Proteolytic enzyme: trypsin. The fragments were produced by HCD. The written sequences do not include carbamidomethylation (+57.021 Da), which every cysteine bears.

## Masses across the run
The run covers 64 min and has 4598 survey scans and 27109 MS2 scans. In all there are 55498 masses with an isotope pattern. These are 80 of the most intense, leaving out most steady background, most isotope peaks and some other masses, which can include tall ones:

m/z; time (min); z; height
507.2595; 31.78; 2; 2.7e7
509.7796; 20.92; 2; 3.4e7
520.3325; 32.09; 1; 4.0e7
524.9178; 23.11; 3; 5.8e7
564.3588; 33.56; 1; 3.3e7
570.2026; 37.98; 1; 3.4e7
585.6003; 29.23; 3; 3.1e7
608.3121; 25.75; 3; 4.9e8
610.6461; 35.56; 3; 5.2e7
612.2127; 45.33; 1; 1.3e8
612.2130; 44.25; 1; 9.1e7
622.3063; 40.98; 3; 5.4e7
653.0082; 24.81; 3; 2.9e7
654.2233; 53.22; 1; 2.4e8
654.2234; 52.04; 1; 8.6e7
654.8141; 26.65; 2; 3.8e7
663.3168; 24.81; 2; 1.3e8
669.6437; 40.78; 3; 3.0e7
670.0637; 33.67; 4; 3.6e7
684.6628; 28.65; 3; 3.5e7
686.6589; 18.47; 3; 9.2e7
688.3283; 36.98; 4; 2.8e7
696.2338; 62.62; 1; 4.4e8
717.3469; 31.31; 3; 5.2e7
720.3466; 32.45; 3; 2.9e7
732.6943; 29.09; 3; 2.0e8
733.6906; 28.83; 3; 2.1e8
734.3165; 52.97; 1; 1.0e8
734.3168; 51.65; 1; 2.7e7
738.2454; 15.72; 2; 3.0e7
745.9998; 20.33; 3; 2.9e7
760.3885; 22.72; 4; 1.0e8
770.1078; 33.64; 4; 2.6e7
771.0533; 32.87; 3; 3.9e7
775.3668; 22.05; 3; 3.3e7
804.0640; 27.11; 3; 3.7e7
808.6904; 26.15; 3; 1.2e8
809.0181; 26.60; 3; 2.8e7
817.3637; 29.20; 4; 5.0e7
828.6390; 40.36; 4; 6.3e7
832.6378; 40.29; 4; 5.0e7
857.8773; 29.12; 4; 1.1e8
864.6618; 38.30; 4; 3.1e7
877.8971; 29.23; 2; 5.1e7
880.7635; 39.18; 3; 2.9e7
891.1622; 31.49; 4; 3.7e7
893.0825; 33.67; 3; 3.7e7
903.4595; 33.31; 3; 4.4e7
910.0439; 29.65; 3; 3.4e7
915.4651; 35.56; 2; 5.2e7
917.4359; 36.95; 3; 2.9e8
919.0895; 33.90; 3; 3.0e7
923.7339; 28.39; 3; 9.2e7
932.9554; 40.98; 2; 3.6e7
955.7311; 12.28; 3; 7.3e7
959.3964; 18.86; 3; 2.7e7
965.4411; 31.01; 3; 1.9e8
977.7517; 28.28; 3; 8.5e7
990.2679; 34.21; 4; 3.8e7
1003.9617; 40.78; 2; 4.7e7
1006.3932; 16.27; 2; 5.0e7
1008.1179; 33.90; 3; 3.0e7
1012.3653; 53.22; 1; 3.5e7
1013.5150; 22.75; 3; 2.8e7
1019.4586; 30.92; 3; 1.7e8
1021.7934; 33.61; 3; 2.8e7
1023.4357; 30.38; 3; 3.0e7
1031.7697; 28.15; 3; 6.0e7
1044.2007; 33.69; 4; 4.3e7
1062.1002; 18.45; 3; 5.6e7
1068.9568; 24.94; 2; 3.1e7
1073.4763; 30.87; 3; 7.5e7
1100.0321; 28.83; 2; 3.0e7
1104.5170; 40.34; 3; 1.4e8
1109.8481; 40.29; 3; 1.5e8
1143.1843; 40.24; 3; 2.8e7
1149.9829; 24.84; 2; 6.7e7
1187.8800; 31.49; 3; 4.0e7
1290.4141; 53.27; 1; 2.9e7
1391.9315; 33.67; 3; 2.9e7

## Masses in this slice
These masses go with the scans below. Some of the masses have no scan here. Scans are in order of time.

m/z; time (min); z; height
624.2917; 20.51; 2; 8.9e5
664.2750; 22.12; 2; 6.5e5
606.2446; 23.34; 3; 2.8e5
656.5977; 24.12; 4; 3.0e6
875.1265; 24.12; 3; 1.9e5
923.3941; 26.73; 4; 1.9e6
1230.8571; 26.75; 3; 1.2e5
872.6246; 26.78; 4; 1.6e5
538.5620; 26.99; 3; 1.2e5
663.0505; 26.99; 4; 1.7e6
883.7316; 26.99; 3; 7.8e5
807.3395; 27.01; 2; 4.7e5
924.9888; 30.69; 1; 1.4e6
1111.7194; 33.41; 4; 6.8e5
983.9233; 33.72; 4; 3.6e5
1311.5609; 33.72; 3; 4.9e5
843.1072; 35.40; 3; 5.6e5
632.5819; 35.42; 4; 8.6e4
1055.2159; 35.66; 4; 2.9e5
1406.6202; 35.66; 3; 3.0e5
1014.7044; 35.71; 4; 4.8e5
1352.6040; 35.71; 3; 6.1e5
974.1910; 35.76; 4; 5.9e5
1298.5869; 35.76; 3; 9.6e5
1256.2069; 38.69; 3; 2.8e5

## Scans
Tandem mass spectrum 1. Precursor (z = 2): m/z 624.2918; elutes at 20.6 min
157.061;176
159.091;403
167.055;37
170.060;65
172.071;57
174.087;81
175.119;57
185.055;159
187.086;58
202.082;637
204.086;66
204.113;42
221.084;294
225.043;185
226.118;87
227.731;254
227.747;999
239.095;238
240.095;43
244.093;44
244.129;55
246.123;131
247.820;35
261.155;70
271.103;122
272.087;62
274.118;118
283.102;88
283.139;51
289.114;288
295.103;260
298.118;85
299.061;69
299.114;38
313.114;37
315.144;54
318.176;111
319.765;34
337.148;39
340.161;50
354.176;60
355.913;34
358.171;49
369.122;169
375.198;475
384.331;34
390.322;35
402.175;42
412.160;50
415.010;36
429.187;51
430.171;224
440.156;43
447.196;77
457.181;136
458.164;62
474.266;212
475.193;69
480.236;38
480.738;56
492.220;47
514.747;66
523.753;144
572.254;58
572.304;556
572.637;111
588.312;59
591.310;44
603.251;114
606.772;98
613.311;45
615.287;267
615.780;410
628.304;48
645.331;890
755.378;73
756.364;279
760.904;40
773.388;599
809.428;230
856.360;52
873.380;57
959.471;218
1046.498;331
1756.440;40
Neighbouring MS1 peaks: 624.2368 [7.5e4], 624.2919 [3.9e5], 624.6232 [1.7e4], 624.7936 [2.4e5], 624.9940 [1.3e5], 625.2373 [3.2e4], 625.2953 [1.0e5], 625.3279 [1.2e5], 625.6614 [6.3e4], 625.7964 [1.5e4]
Hits:
#1 SNSWQGNVGGNK | 99%
Annotated peaks:
- 159.091: immonium W
- 172.071: int. GN
- 174.087: a2
- 185.055: b2-NH3
- 202.082: b2
- 244.129: y2-NH3
- 246.123: int. SW-CO
- 261.155: y2
- 271.103: b3-H2O
- 272.087: b3-NH3
- 274.118: int. SW
- 289.114: b3
- 315.144: int. WQ
- 318.176: y3
- 358.171: y4-NH3
- 375.198: y4
- 402.175: int. SWQ
- 447.196: a4
- 457.181: b4-H2O
- 458.164: b4-NH3
- 474.266: y5
- 475.193: b4
- 480.236: y9++
- 514.747: y10-H2O++
- 523.753: y10++
- 588.312: y6
- 603.251: b5
- 615.287: precursor-H2O++
- 615.780: precursor-NH3++
- 628.304: y7-NH3
- 645.331: y7
- 756.364: y8-NH3
- 773.388: y8
- 856.360: b8-NH3
- 873.380: b8
- 959.471: y9
- 1046.498: y10

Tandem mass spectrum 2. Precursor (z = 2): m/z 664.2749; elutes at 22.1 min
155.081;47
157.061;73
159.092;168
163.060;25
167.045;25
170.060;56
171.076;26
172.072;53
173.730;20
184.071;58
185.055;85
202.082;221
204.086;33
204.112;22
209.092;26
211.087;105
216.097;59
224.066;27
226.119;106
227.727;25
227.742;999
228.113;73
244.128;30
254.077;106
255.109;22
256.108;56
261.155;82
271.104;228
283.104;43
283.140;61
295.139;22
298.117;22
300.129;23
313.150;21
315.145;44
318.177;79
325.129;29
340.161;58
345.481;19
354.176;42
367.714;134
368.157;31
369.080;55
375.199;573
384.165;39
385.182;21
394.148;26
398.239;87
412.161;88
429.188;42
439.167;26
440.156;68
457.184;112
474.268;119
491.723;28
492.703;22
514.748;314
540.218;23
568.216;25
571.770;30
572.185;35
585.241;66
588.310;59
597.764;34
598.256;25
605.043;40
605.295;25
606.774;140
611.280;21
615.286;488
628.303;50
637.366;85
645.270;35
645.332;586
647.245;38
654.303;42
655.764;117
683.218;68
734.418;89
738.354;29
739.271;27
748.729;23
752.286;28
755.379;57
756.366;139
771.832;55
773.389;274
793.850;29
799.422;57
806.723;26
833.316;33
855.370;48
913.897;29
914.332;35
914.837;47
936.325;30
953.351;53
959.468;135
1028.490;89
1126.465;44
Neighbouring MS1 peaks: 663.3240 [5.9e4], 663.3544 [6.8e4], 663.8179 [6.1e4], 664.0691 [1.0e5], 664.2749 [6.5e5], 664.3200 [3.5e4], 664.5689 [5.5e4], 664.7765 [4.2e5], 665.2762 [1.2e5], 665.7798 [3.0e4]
Against scan 1, the neutral mass is about 79.97 Da heavier. The peaks in common include scan 1's y2, y3, y4, y5, y6, y7, y8 and y9. Shifted by that mass: scan 1's b3 to 369.080, b5 to 683.218, b8 to 953.351, y10 to 1126.465.
Hits:
#1 SNS(+79.97)WQGNVGGNK | 99%
Annotated peaks:
- 159.092: immonium W
- 172.072: int. GN
- 184.071: b2-H2O
- 185.055: b2-NH3
- 202.082: b2
- 244.128: y2-NH3
- 261.155: y2
- 271.104: b3-H3PO4
- 300.129: int. QGN
- 315.145: int. WQ
- 318.177: y3
- 369.080: b3
- 375.199: y4
- 457.184: b4-H3PO4
- 474.268: y5
- 514.748: y10-H3PO4++
- 571.770: y11-H3PO4++
- 585.241: b5-H3PO4
- 588.310: y6
- 615.286: precursor-H3PO4++
- 628.303: y7-NH3
- 645.332: y7
- 655.764: precursor-NH3++
- 683.218: b5
- 756.366: y8-NH3
- 773.389: y8
- 855.370: b8-H3PO4
- 936.325: b8-NH3
- 953.351: b8
- 959.468: y9
- 1028.490: y10-H3PO4
- 1126.465: y10

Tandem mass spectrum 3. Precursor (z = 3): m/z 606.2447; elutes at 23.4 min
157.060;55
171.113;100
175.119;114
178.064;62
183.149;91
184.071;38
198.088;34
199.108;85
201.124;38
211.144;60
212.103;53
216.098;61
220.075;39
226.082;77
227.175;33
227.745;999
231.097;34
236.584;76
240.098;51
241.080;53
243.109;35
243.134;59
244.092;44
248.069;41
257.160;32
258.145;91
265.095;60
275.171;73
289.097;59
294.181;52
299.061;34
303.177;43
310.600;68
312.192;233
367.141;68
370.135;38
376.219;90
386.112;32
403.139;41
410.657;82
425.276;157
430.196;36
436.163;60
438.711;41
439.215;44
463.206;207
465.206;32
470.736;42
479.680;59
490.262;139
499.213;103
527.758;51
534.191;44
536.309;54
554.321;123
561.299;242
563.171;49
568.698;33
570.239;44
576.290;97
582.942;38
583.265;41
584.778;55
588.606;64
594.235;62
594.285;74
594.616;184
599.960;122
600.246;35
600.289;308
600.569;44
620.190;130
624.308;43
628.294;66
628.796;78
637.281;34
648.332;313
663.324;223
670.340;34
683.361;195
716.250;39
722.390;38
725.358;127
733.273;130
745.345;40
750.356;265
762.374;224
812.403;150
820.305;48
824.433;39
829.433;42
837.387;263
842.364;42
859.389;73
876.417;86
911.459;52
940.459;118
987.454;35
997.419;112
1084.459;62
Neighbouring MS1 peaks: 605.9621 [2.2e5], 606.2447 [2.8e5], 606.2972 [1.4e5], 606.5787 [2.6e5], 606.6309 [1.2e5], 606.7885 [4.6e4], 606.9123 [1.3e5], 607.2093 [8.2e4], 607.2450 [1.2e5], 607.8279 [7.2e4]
Hits:
#1 CQNCGLSCSSSLCQR | 99%
Annotated peaks:
- 175.119: y1
- 258.145: int. GLS
- 289.097: b2
- 303.177: y2
- 386.112: b3-NH3
- 403.139: b3
- 463.206: y3
- 499.213: y8++
- 563.171: b4
- 576.290: y4
- 600.246: precursor-H2O+++
- 600.569: precursor-NH3+++
- 620.190: b5
- 663.324: y5
- 716.250: b6-NH3
- 733.273: b6
- 750.356: y6
- 820.305: b7
- 837.387: y7
- 997.419: y8
- 1084.459: y9
Apparently also in the isolation window: TPIIEEEQNNSANTQK (3+), giving b2 199.108, y2 275.171, b3 312.192, y3 376.219, b4 425.276, y4 490.262, b5 554.321, y5 561.299, y6 648.332, b6 683.361, y7 762.374, b7 812.403, y8 876.417, b8 940.459

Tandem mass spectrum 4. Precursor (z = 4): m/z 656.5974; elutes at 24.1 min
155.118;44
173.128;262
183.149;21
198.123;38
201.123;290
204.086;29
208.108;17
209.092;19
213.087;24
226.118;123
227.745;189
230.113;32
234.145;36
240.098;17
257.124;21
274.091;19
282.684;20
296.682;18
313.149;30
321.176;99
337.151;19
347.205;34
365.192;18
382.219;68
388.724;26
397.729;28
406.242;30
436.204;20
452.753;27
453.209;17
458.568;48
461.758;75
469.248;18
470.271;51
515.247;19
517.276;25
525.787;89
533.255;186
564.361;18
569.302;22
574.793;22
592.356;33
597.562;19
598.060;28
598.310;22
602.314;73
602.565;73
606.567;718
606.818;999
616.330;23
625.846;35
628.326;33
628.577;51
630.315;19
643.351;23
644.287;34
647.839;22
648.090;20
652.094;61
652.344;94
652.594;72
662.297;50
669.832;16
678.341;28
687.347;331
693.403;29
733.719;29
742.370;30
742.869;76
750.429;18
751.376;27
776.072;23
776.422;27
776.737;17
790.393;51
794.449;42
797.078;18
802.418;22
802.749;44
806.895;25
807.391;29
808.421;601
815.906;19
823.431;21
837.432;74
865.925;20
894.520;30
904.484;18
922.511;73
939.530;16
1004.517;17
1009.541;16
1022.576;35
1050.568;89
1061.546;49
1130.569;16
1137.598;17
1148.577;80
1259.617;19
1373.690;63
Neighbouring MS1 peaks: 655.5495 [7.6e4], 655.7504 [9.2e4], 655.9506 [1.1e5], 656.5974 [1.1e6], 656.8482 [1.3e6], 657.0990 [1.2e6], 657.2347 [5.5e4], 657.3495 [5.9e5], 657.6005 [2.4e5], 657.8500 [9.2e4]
Hits:
#1 LSPQRPLTTQQPQSGTLKEPDSSK | 99%
Annotated peaks:
- 173.128: a2
- 198.123: int. PQ-CO
- 201.123: b2
- 213.087: int. PD
- 226.118: int. PQ
- 230.113: int. TQ
- 234.145: y2
- 257.124: int. QQ
- 313.149: int. SPQ
- 321.176: y3
- 382.219: int. PQR
- 436.204: y4
- 458.568: y13+++
- 469.248: int. SPQR
- 515.247: y5-H2O
- 533.255: y5
- 574.793: y11++
- 592.356: int. PQRPL
- 606.567: y22++++
- 606.818: y22++++ M+1
- 625.846: b11++
- 628.326: y23++++
- 628.577: y23++++ M+1
- 644.287: y6-H2O
- 652.094: precursor-H2O++++
- 652.344: precursor-NH3++++
- 652.594: precursor-NH3++++ M+1
- 662.297: y6
- 678.341: y13-H2O++
- 687.347: y13++
- 693.403: int. PQRPLT
- 742.370: y14-H2O++
- 742.869: y14-NH3++
- 751.376: y14++
- 776.072: y21+++
- 790.393: y7
- 806.895: y15-NH3++
- 807.391: y15-NH3++ M+1
- 808.421: y22+++
- 837.432: y23+++
- 865.925: y16++
- 1004.517: y9
- 1061.546: y10
- 1130.569: y11-H2O
- 1148.577: y11
- 1259.617: y12-NH3
- 1373.690: y13

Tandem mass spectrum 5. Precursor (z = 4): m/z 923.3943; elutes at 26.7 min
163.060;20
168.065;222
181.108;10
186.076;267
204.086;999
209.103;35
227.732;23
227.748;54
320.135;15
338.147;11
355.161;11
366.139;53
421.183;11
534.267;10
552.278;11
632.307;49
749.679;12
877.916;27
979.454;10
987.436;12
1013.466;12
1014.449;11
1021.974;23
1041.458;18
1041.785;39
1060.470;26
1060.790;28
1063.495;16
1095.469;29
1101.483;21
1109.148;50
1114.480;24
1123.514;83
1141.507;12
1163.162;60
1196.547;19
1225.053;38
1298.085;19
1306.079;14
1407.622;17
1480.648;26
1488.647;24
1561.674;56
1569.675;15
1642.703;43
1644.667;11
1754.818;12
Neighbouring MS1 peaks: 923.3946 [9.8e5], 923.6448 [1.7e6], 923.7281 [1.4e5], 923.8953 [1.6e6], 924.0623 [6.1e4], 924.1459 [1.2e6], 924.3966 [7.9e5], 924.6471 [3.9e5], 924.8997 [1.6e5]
Hits:
#1 HAETIYN(+1647.61)ISMNHPQEMK | 90%
Annotated peaks:
- 168.065: oxonium HexNAc-2H2O
- 181.108: a2
- 186.076: oxonium HexNAc-H2O
- 204.086: oxonium HexNAc
- 209.103: b2
- 320.135: b3-H2O
- 338.147: b3
- 355.161: int. PQE
- 366.139: oxonium HexHexNAc
- 421.183: b4-H2O
- 534.267: b5-H2O
- 552.278: b5
- 632.307: y5
- 1014.449: y8
- 1021.974: Y0++
- 1101.483: y9
- 1123.514: Y1++
- 1196.547: y10-H2O
- 1225.053: Y2++
- 1298.085: Y2+Fuc++
- 1306.079: Y3++

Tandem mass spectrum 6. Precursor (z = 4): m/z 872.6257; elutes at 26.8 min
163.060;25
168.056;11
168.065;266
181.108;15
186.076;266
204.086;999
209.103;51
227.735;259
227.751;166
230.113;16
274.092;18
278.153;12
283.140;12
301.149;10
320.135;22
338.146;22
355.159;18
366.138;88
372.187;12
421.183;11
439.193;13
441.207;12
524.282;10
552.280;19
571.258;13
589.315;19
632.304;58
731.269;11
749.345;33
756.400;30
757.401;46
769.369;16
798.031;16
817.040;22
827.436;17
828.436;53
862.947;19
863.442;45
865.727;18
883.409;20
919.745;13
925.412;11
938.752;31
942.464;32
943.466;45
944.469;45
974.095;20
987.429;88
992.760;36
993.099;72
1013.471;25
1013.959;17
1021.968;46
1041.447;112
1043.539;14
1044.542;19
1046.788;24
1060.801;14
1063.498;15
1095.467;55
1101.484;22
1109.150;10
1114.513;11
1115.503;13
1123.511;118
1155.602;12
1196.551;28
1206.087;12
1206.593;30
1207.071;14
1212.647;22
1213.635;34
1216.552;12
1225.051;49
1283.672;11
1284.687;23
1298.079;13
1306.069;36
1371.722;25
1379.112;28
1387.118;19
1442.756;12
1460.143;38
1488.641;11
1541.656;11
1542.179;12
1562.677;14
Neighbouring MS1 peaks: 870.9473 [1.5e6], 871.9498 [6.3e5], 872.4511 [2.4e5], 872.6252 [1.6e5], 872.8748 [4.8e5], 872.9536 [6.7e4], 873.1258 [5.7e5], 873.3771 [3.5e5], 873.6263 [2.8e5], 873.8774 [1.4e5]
Hits:
#1 HAETIYN(+1444.53)ISMNHPQEMK | 90%
Annotated peaks:
- 168.065: oxonium HexNAc-2H2O
- 181.108: a2
- 186.076: oxonium HexNAc-H2O
- 204.086: oxonium HexNAc
- 209.103: b2
- 278.153: y2
- 320.135: b3-H2O
- 338.146: b3
- 355.159: int. PQE
- 366.138: oxonium HexHexNAc
- 421.183: b4-H2O
- 439.193: b4
- 524.282: a5
- 552.280: b5
- 632.304: y5
- 749.345: Y1+++
- 769.369: y6
- 798.031: Y1+Fuc+++
- 817.040: Y2+++
- 865.727: Y2+Fuc+++
- 883.409: y7
- 942.464: b8
- 1021.968: Y0++
- 1101.484: y9
- 1123.511: Y1++
- 1196.551: y10-H2O
- 1225.051: Y2++
- 1298.079: Y2+Fuc++
- 1306.069: Y3++
- 1387.118: Y4++

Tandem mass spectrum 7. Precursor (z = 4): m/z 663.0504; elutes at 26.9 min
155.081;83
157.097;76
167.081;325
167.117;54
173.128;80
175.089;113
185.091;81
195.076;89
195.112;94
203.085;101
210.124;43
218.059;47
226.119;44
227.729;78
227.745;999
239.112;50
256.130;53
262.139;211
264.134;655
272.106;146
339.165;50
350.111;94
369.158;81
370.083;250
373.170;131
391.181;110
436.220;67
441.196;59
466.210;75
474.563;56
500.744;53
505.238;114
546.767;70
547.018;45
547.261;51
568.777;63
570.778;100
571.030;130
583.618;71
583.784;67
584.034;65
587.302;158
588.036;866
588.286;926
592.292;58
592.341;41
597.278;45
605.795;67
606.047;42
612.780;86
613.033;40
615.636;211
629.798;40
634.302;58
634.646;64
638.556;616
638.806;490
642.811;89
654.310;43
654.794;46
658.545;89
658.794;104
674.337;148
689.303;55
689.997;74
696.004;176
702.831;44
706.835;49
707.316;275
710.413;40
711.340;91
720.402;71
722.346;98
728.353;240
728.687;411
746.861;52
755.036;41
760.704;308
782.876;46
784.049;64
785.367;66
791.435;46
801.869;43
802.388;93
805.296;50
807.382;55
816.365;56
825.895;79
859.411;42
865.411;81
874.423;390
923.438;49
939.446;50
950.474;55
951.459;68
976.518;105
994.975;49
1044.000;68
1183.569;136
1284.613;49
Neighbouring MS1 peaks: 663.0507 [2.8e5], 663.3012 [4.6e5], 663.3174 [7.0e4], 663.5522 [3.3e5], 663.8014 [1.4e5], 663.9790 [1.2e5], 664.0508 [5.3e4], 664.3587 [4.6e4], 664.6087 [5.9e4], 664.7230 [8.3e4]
Hits:
#1 MAS(+79.97)PPPSGPPSAAHTPFHQSPVEDK | 99%
Annotated peaks:
- 175.089: a2
- 203.085: b2
- 256.130: int. PSA
- 262.139: y2
- 272.106: b3-H3PO4
- 339.165: int. PPSG
- 369.158: b4-H3PO4
- 370.083: b3
- 373.170: y3-H2O
- 391.181: y3
- 436.220: int. PPPSG
- 441.196: int. PVED
- 466.210: b5-H3PO4
- 474.563: y12+++
- 570.778: y22++++
- 571.030: y22++++ M+1
- 583.784: y10-NH3++
- 587.302: y5
- 592.292: y10++
- 597.278: int. PFHQS
- 615.636: y17+++
- 634.302: b14-H3PO4++
- 634.646: y18+++
- 638.556: precursor-H3PO4++++
- 638.806: precursor-H3PO4++++ M+1
- 642.811: y11++
- 658.545: precursor-H2O++++
- 658.794: precursor-NH3++++
- 674.337: y6
- 696.004: y20+++
- 702.831: y12-NH3++
- 707.316: b8-H3PO4
- 711.340: y12++
- 728.353: y21+++
- 728.687: y21+++ M+1
- 746.861: y13++
- 760.704: y22+++
- 785.367: y7-NH3
- 802.388: y7
- 805.296: b8
- 816.365: y23+++
- 825.895: y15++
- 865.411: y16-H2O++
- 874.423: y16++
- 939.446: y8
- 951.459: y18++
- 994.975: y19++
- 1183.569: y10
- 1284.613: y11

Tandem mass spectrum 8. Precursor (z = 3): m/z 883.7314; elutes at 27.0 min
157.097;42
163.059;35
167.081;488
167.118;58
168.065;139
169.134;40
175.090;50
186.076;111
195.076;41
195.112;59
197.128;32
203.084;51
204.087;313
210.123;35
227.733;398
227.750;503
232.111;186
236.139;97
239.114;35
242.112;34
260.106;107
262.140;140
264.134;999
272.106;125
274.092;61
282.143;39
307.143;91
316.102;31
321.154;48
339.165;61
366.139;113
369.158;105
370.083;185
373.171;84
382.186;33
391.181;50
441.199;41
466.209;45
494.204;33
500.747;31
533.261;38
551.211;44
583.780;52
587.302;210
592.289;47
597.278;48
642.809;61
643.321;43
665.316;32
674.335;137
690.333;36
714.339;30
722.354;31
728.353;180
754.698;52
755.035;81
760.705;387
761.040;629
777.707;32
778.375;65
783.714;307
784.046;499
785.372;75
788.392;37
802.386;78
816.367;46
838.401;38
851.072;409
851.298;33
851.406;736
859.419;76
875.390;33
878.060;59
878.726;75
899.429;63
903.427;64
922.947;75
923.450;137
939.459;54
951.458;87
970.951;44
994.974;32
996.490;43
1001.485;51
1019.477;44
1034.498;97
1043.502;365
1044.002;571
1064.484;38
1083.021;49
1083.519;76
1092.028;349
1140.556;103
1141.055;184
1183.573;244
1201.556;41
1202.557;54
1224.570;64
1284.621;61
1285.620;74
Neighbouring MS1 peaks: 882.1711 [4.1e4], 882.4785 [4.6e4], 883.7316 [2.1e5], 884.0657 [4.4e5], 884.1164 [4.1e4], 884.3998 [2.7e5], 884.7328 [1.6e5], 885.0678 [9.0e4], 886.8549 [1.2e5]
The same neutral mass as scan 7, at another charge and at about the same time. The peaks in common include scan 7's y10, y10++, y11, y11++, y18++, y19++, y22+++ and y23+++.
Hits:
#1 MAS(+79.97)PPPSGPPSAAHTPFHQSPVEDK | 99%
Annotated peaks:
- 175.090: a2
- 203.084: b2
- 242.112: int. PSG
- 262.140: y2
- 264.134: int. PPS-H2O
- 272.106: b3-H3PO4
- 282.143: int. PPS
- 339.165: int. PPSG
- 369.158: b4-H3PO4
- 370.083: b3
- 373.171: y3-H2O
- 382.186: int. PFH
- 391.181: y3
- 441.199: int. PVED
- 466.209: b5-H3PO4
- 583.780: y10-NH3++
- 587.302: y5
- 592.289: y10++
- 597.278: int. PFHQS
- 642.809: y11++
- 674.335: y6
- 760.705: y22+++
- 761.040: y22+++ M+1
- 785.372: y7-NH3
- 802.386: y7
- 816.367: y23+++
- 851.072: precursor-H3PO4+++
- 851.406: precursor-H3PO4+++ M+1
- 878.060: precursor-NH3+++
- 922.947: y17++
- 923.450: y17++ M+1
- 939.459: y8
- 951.458: y18++
- 994.974: y19++
- 1034.498: y20-H2O++
- 1043.502: y20++
- 1044.002: y20++ M+1
- 1083.021: y21-H2O++
- 1083.519: y21-NH3++
- 1092.028: y21++
- 1140.556: y22++
- 1141.055: y22++ M+1
- 1183.573: y10
- 1284.621: y11
- 1285.620: y11 M+1

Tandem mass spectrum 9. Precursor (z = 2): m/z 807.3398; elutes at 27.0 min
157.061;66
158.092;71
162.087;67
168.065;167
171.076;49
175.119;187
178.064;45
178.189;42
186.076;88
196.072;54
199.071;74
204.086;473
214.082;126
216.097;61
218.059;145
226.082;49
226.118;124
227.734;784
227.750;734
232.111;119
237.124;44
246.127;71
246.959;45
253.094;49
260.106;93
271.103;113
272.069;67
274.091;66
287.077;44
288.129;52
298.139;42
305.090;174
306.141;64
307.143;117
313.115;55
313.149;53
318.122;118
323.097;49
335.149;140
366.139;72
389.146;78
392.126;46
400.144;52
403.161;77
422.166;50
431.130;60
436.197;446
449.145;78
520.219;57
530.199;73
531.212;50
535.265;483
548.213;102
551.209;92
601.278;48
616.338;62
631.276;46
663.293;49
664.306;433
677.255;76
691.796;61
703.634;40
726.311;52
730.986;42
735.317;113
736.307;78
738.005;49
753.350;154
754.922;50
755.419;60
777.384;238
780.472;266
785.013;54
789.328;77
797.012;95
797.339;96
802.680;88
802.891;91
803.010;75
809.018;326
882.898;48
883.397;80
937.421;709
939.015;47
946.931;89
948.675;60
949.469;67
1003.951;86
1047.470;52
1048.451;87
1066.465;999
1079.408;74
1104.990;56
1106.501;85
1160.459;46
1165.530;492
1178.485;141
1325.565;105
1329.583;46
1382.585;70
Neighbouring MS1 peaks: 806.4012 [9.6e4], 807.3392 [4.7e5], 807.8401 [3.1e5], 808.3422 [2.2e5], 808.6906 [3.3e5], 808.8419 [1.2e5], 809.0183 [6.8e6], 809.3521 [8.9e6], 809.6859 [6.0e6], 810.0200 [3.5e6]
Hits:
#1 GSSGCVECLEVTCR | 99%
Annotated peaks:
- 158.092: y1-NH3
- 175.119: y1
- 214.082: b3-H2O
- 218.059: int. GC
- 232.111: int. CV-CO
- 260.106: int. CV
- 271.103: b4-H2O
- 305.090: int. SGC
- 318.122: y2-NH3
- 335.149: y2
- 389.146: int. CVE
- 392.126: int. SSGC
- 403.161: int. ECL
- 431.130: b5-H2O
- 436.197: y3
- 449.145: b5
- 520.219: a6
- 530.199: b6-H2O
- 535.265: y4
- 548.213: b6
- 664.306: y5
- 677.255: b7
- 691.796: y11++
- 726.311: y12-H2O++
- 735.317: y12++
- 777.384: y6
- 937.421: y7
- 1048.451: y8-H2O
- 1066.465: y8
- 1079.408: b10
- 1165.530: y9
- 1178.485: b11
- 1325.565: y10
- 1382.585: y11

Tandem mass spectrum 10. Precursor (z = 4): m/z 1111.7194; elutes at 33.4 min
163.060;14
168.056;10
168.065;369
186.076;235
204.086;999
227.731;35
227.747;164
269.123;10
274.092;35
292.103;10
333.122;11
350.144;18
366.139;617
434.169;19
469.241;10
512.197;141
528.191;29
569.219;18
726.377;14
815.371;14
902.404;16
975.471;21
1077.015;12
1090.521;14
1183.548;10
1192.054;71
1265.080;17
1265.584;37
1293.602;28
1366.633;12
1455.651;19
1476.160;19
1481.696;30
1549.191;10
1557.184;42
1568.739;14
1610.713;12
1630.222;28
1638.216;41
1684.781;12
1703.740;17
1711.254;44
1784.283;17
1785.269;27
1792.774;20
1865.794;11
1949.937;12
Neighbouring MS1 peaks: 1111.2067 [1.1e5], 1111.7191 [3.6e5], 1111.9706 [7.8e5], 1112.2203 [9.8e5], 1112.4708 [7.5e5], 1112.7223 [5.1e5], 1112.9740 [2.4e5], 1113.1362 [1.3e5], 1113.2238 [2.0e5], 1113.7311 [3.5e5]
Hits: no reliable match

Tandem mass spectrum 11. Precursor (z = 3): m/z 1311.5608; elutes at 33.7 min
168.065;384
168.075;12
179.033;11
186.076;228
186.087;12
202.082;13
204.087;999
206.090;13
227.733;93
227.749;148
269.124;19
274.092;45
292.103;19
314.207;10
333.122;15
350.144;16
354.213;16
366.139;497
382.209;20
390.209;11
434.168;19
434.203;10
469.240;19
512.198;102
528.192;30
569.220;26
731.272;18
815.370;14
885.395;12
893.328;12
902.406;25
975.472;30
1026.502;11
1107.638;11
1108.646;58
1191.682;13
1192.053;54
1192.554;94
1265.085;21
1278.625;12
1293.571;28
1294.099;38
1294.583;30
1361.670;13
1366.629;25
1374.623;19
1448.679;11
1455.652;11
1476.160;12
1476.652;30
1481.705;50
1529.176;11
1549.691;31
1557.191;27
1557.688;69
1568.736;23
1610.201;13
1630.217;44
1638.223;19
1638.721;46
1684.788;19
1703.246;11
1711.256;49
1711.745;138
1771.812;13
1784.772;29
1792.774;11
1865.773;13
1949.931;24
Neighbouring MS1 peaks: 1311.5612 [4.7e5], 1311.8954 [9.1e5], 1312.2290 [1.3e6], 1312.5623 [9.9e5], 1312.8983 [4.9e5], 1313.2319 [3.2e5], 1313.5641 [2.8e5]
Hits:
#1 NSMTPGNLSPGIYLCNATNR carrying about 1753 Da of N-glycan of unsettled composition | 90%
Annotated peaks:
- 168.065: oxonium HexNAc-2H2O
- 186.076: oxonium HexNAc-H2O
- 186.087: int. NA
- 202.082: b2
- 204.087: oxonium HexNAc
- 269.124: int. PGN
- 333.122: b3
- 366.139: oxonium HexHexNAc
- 382.209: int. PGNL
- 390.209: y3
- 434.168: b4
- 469.240: int. PGNLS
- 512.198: oxonium HexHexNAcFuc
- 528.192: oxonium Hex2HexNAc
- 815.370: b8
- 902.406: b9
- 1192.053: Y1++
- 1192.554: Y1++ M+1
- 1265.085: Y1+Fuc++
- 1278.625: y11
- 1366.629: Y2+Fuc++
- 1374.623: Y3++
- 1455.652: Y4++

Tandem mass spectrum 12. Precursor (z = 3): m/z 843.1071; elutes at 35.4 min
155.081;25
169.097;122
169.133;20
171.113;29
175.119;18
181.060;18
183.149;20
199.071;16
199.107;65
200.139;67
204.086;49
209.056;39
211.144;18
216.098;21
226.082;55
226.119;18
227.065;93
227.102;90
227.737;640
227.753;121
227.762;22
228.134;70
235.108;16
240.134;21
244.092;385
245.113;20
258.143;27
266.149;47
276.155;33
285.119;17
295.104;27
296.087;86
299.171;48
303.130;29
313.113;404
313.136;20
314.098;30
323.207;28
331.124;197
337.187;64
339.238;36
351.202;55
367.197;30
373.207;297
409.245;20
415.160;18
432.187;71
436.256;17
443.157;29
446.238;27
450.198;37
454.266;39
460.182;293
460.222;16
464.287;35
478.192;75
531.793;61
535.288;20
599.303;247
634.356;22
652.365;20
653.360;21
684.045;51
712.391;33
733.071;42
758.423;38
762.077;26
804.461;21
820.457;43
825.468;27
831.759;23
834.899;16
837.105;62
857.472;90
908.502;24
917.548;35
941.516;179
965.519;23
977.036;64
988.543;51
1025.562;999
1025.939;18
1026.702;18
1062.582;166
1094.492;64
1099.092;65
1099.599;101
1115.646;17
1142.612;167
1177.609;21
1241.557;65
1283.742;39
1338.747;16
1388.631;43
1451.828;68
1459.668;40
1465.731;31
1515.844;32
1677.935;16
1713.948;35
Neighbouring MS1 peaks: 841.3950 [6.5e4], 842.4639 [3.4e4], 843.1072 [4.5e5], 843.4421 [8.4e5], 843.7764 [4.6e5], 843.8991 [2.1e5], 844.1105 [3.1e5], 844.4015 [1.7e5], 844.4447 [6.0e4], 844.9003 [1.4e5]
Hits:
#1 DQSFPAPAPTPLKDPGPVIPEPEK | 99%
Annotated peaks:
- 155.081: int. PG
- 169.097: int. PA
- 171.113: int. PT-CO
- 183.149: int. PL-CO
- 199.107: int. PT
- 211.144: int. PL
- 216.098: a2
- 226.082: b2-H2O
- 227.065: b2-NH3
- 227.102: int. PE
- 235.108: int. SF
- 240.134: int. APA
- 244.092: b2
- 258.143: y2-H2O
- 266.149: int. PAP
- 276.155: y2
- 303.130: a3
- 313.113: b3-H2O
- 314.098: b3-NH3
- 331.124: b3
- 337.187: int. PAPA
- 339.238: int. PLK
- 351.202: int. PGPV
- 367.197: int. PAPT
- 373.207: y3
- 409.245: int. PTPL
- 450.198: a4
- 454.266: int. PLKD
- 460.182: b4-H2O
- 460.222: int. QSFP
- 464.287: int. PGPVI
- 478.192: b4
- 531.793: y10++
- 535.288: int. PAPAPT
- 599.303: y5
- 652.365: int. PTPLKD
- 653.360: y12++
- 712.391: y6
- 733.071: y21+++
- 758.423: y14++
- 762.077: y22+++
- 837.105: precursor-H2O+++
- 857.472: y16++
- 908.502: y8
- 941.516: y18++
- 965.519: y9
- 977.036: y19++
- 1025.562: y20++
- 1062.582: y10
- 1099.092: y21++
- 1099.599: y21++ M+1
- 1142.612: y22++
- 1177.609: y11
- 1465.731: b14
- 1515.844: y14
- 1713.948: y16
Apparently also in the isolation window: NIAFFSTNCVEGTAR (2+), giving y1 175.119, b2 228.134, b3 299.171, b4 446.238, y10 1094.492, y11 1241.557, y12 1388.631, y13 1459.668

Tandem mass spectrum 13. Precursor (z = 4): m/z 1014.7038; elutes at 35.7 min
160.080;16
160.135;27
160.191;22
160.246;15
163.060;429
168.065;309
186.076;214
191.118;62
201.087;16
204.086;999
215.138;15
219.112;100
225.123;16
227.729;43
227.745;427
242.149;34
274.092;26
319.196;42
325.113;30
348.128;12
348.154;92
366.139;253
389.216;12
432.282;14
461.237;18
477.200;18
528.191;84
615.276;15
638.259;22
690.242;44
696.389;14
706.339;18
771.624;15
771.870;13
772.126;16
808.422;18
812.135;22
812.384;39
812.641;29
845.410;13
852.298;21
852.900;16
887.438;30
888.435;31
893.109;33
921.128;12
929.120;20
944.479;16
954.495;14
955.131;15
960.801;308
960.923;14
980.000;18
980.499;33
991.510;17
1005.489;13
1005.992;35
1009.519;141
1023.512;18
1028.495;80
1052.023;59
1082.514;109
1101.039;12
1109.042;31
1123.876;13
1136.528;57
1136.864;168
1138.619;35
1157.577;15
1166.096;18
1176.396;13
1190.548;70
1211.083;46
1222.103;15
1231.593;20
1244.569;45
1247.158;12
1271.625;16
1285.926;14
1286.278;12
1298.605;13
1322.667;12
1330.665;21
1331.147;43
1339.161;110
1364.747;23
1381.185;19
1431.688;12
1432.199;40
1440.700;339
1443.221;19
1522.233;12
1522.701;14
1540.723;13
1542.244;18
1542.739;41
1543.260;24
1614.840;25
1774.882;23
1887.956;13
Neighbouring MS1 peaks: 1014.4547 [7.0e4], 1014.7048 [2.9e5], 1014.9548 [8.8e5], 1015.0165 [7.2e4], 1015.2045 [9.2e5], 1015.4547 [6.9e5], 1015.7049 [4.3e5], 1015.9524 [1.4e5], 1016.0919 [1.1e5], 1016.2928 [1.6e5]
Hits:
#1 FAEIN(+1378.48)GSALCSYNIKPSEYTLTAK | 90%
Annotated peaks:
- 168.065: oxonium HexNAc-2H2O
- 186.076: oxonium HexNAc-H2O
- 191.118: a2
- 201.087: int. AE
- 204.086: oxonium HexNAc
- 215.138: int. TL
- 219.112: b2
- 319.196: y3
- 348.154: b3
- 366.139: oxonium HexHexNAc
- 432.282: y4
- 461.237: b4
- 477.200: int. PSEY
- 528.191: oxonium Hex2HexNAc
- 615.276: b6-NH3
- 696.389: y6
- 771.624: Y2++++
- 771.870: Y2++++ M+1
- 772.126: Y2++++ M+2
- 808.422: y7-NH3
- 812.135: Y3++++
- 812.384: Y3++++ M+1
- 812.641: Y3++++ M+2
- 893.109: Y0+++
- 944.479: y16++
- 960.801: Y1+++
- 980.000: y17++
- 980.499: y17++ M+1
- 991.510: y9-H2O
- 1009.519: y9
- 1023.512: y18++
- 1028.495: Y2+++
- 1052.023: y19++
- 1082.514: Y3+++
- 1109.042: y20++
- 1136.528: Y4+++
- 1136.864: Y4+++ M+1
- 1190.548: Y5+++
- 1339.161: Y0++
- 1364.747: y12
- 1440.700: Y1++
- 1522.701: b14-H2O
- 1540.723: b14
- 1542.244: Y2++
- 1542.739: Y2++ M+1
- 1614.840: y14
- 1774.882: y15
- 1887.956: y16

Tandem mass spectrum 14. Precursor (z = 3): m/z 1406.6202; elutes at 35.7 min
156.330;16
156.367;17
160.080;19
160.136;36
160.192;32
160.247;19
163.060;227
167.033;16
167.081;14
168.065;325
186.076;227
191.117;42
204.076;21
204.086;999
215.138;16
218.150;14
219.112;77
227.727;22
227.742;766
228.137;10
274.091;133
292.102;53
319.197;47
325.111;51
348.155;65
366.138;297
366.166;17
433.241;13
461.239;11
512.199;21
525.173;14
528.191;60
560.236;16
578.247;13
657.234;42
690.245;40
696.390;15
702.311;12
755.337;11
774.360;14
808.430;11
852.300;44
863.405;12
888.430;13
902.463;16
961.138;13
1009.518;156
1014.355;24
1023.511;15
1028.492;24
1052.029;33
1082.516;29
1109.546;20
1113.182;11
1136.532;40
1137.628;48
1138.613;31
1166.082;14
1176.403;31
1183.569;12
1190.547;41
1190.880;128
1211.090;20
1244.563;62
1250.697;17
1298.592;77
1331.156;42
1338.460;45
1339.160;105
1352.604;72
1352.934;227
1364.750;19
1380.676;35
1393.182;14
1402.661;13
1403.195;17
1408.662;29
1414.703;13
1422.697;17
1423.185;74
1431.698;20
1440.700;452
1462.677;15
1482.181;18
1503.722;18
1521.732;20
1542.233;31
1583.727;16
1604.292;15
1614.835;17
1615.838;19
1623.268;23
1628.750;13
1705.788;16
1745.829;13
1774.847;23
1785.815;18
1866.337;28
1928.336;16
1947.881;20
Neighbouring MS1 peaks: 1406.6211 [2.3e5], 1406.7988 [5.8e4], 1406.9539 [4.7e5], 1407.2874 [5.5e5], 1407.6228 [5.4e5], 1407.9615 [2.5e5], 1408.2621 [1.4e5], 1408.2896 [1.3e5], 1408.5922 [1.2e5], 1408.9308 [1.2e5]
Hits:
#1 FAEINGSALCSYNIKPSEYTLTAK with an N-glycan of about 1541 Da, composition not settled | 90%
Annotated peaks:
- 168.065: oxonium HexNAc-2H2O
- 186.076: oxonium HexNAc-H2O
- 191.117: a2
- 204.086: oxonium HexNAc
- 215.138: int. TL
- 218.150: y2
- 219.112: b2
- 319.197: y3
- 348.155: b3
- 366.138: oxonium HexHexNAc
- 433.241: a4
- 461.239: b4
- 525.173: int. CSYN
- 528.191: oxonium Hex2HexNAc
- 578.247: int. PSEYT
- 696.390: y6
- 702.311: b7-NH3
- 1009.518: y9
- 1023.511: y18++
- 1028.492: Y2+++
- 1052.029: y19++
- 1082.516: Y3+++
- 1136.532: Y4+++
- 1190.547: Y5+++
- 1190.880: Y5+++ M+1
- 1250.697: y11
- 1339.160: Y0++
- 1364.750: y12
- 1440.700: Y1++
- 1542.233: Y2++
- 1614.835: y14
- 1615.838: y14 M+1
- 1623.268: Y3++

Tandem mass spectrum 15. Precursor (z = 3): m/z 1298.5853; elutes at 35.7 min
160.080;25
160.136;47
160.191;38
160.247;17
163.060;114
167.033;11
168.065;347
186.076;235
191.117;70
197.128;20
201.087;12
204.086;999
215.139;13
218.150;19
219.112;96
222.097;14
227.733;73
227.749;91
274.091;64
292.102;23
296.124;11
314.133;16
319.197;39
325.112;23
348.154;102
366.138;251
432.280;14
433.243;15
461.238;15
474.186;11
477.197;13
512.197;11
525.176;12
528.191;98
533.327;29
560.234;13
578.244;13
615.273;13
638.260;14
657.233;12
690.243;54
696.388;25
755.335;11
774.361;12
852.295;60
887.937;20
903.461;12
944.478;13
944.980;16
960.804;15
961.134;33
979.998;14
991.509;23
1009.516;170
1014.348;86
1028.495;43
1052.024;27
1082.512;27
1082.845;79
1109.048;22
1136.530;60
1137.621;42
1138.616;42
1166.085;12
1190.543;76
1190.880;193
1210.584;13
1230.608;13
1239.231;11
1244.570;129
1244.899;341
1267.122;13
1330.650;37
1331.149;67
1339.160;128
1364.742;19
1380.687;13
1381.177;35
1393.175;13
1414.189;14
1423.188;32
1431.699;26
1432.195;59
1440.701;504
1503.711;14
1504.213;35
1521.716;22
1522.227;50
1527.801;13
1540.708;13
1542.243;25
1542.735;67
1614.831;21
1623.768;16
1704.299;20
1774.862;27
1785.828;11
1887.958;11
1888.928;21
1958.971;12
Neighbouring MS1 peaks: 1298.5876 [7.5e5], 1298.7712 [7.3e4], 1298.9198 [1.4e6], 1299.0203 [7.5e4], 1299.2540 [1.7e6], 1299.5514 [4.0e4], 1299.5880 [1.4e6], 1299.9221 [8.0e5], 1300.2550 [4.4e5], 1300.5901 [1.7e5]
Hits:
#1 FAEINGSALCSYNIKPSEYTLTAK, glycosylated (about 1216 Da of glycan, composition uncertain) | 90%
Annotated peaks:
- 168.065: oxonium HexNAc-2H2O
- 186.076: oxonium HexNAc-H2O
- 191.117: a2
- 197.128: int. TL-H2O
- 201.087: int. AE
- 204.086: oxonium HexNAc
- 215.139: int. TL
- 218.150: y2
- 219.112: b2
- 296.124: int. PSE-H2O
- 314.133: int. PSE
- 319.197: y3
- 348.154: b3
- 366.138: oxonium HexHexNAc
- 432.280: y4
- 433.243: a4
- 461.238: b4
- 477.197: int. PSEY
- 525.176: int. CSYN
- 528.191: oxonium Hex2HexNAc
- 533.327: y5
- 578.244: int. PSEYT
- 615.273: b6-NH3
- 696.388: y6
- 887.937: y15++
- 903.461: b9
- 944.478: y16++
- 944.980: y16++ M+1
- 960.804: Y1+++
- 961.134: Y1+++ M+1
- 979.998: y17++
- 991.509: y9-H2O
- 1009.516: y9
- 1028.495: Y2+++
- 1052.024: y19++
- 1082.512: Y3+++
- 1082.845: Y3+++ M+1
- 1109.048: y20++
- 1136.530: Y4+++
- 1137.621: y10
- 1138.616: y10 M+1
- 1190.543: Y5+++
- 1190.880: Y5+++ M+1
- 1339.160: Y0++
- 1364.742: y12
- 1440.701: Y1++
- 1527.801: y13
- 1540.708: b14
- 1542.243: Y2++
- 1542.735: Y2++ M+1
- 1614.831: y14
- 1704.299: Y4++
- 1774.862: y15
- 1887.958: y16
- 1958.971: y17

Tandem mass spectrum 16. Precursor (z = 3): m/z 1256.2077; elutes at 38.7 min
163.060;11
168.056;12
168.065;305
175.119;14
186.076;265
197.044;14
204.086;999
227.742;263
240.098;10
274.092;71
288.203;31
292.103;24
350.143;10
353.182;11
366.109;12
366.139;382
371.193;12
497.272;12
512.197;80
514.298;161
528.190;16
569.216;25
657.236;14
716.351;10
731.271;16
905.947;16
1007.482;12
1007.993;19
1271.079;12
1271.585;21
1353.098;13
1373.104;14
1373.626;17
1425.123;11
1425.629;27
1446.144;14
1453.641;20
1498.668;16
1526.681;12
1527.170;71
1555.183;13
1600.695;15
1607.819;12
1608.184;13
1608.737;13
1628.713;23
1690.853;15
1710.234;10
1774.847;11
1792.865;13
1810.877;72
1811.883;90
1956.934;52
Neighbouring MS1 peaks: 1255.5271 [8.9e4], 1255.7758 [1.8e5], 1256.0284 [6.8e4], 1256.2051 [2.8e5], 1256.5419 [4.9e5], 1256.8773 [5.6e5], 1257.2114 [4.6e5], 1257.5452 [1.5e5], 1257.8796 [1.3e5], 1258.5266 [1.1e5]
Hits:
#1 EQLFFNLSDPELR with an N-glycan of about 2159 Da, composition not settled | 90%
Annotated peaks:
- 168.065: oxonium HexNAc-2H2O
- 175.119: y1
- 186.076: oxonium HexNAc-H2O
- 204.086: oxonium HexNAc
- 240.098: b2-H2O
- 288.203: y2
- 353.182: b3-H2O
- 366.139: oxonium HexHexNAc
- 371.193: b3
- 497.272: y4-NH3
- 512.197: oxonium HexHexNAcFuc
- 514.298: y4
- 528.190: oxonium Hex2HexNAc
- 716.351: y6
- 905.947: Y1++
- 1007.482: Y2++
- 1007.993: Y2++ M+1
- 1607.819: Y0
- 1810.877: Y1
- 1811.883: Y1 M+1
- 1956.934: Y1+Fuc

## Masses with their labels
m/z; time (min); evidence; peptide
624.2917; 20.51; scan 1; SNSWQGNVGGNK
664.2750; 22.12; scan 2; SNS(+79.97)WQGNVGGNK
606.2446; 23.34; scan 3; CQNCGLSCSSSLCQR
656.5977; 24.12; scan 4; LSPQRPLTTQQPQSGTLKEPDSSK
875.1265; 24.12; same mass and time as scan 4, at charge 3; LSPQRPLTTQQPQSGTLKEPDSSK
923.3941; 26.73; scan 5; HAETIYN(+1647.61)ISMNHPQEMK
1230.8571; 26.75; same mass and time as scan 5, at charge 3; HAETIYN(+1647.61)ISMNHPQEMK
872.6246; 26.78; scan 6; HAETIYN(+1444.53)ISMNHPQEMK
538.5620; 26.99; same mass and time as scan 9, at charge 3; GSSGCVECLEVTCR
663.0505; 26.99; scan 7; MAS(+79.97)PPPSGPPSAAHTPFHQSPVEDK
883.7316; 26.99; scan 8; MAS(+79.97)PPPSGPPSAAHTPFHQSPVEDK
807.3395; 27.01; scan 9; GSSGCVECLEVTCR
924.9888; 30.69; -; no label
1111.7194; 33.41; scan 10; no label
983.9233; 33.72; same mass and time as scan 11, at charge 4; NSMTPGNLSPGIYLCNATNR with an N-glycan of about 1753 Da, composition not settled
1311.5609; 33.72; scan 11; NSMTPGNLSPGIYLCNATNR, glycosylated (about 1753 Da of glycan, composition uncertain)
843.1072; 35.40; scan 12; DQSFPAPAPTPLKDPGPVIPEPEK
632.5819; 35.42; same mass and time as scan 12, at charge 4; DQSFPAPAPTPLKDPGPVIPEPEK
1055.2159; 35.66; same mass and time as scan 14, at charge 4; FAEINGSALCSYNIKPSEYTLTAK carrying about 1541 Da of N-glycan of unsettled composition
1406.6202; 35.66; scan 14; FAEINGSALCSYNIKPSEYTLTAK carrying about 1541 Da of N-glycan of unsettled composition
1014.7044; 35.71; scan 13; FAEIN(+1378.48)GSALCSYNIKPSEYTLTAK
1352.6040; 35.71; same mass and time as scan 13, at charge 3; FAEIN(+1378.48)GSALCSYNIKPSEYTLTAK
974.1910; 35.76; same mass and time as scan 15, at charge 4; FAEINGSALCSYNIKPSEYTLTAK plus an N-glycan near 1216 Da; its composition is open
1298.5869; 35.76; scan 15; FAEINGSALCSYNIKPSEYTLTAK with an N-glycan of about 1216 Da, composition not settled
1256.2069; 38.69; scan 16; EQLFFNLSDPELR plus an N-glycan near 2159 Da; its composition is open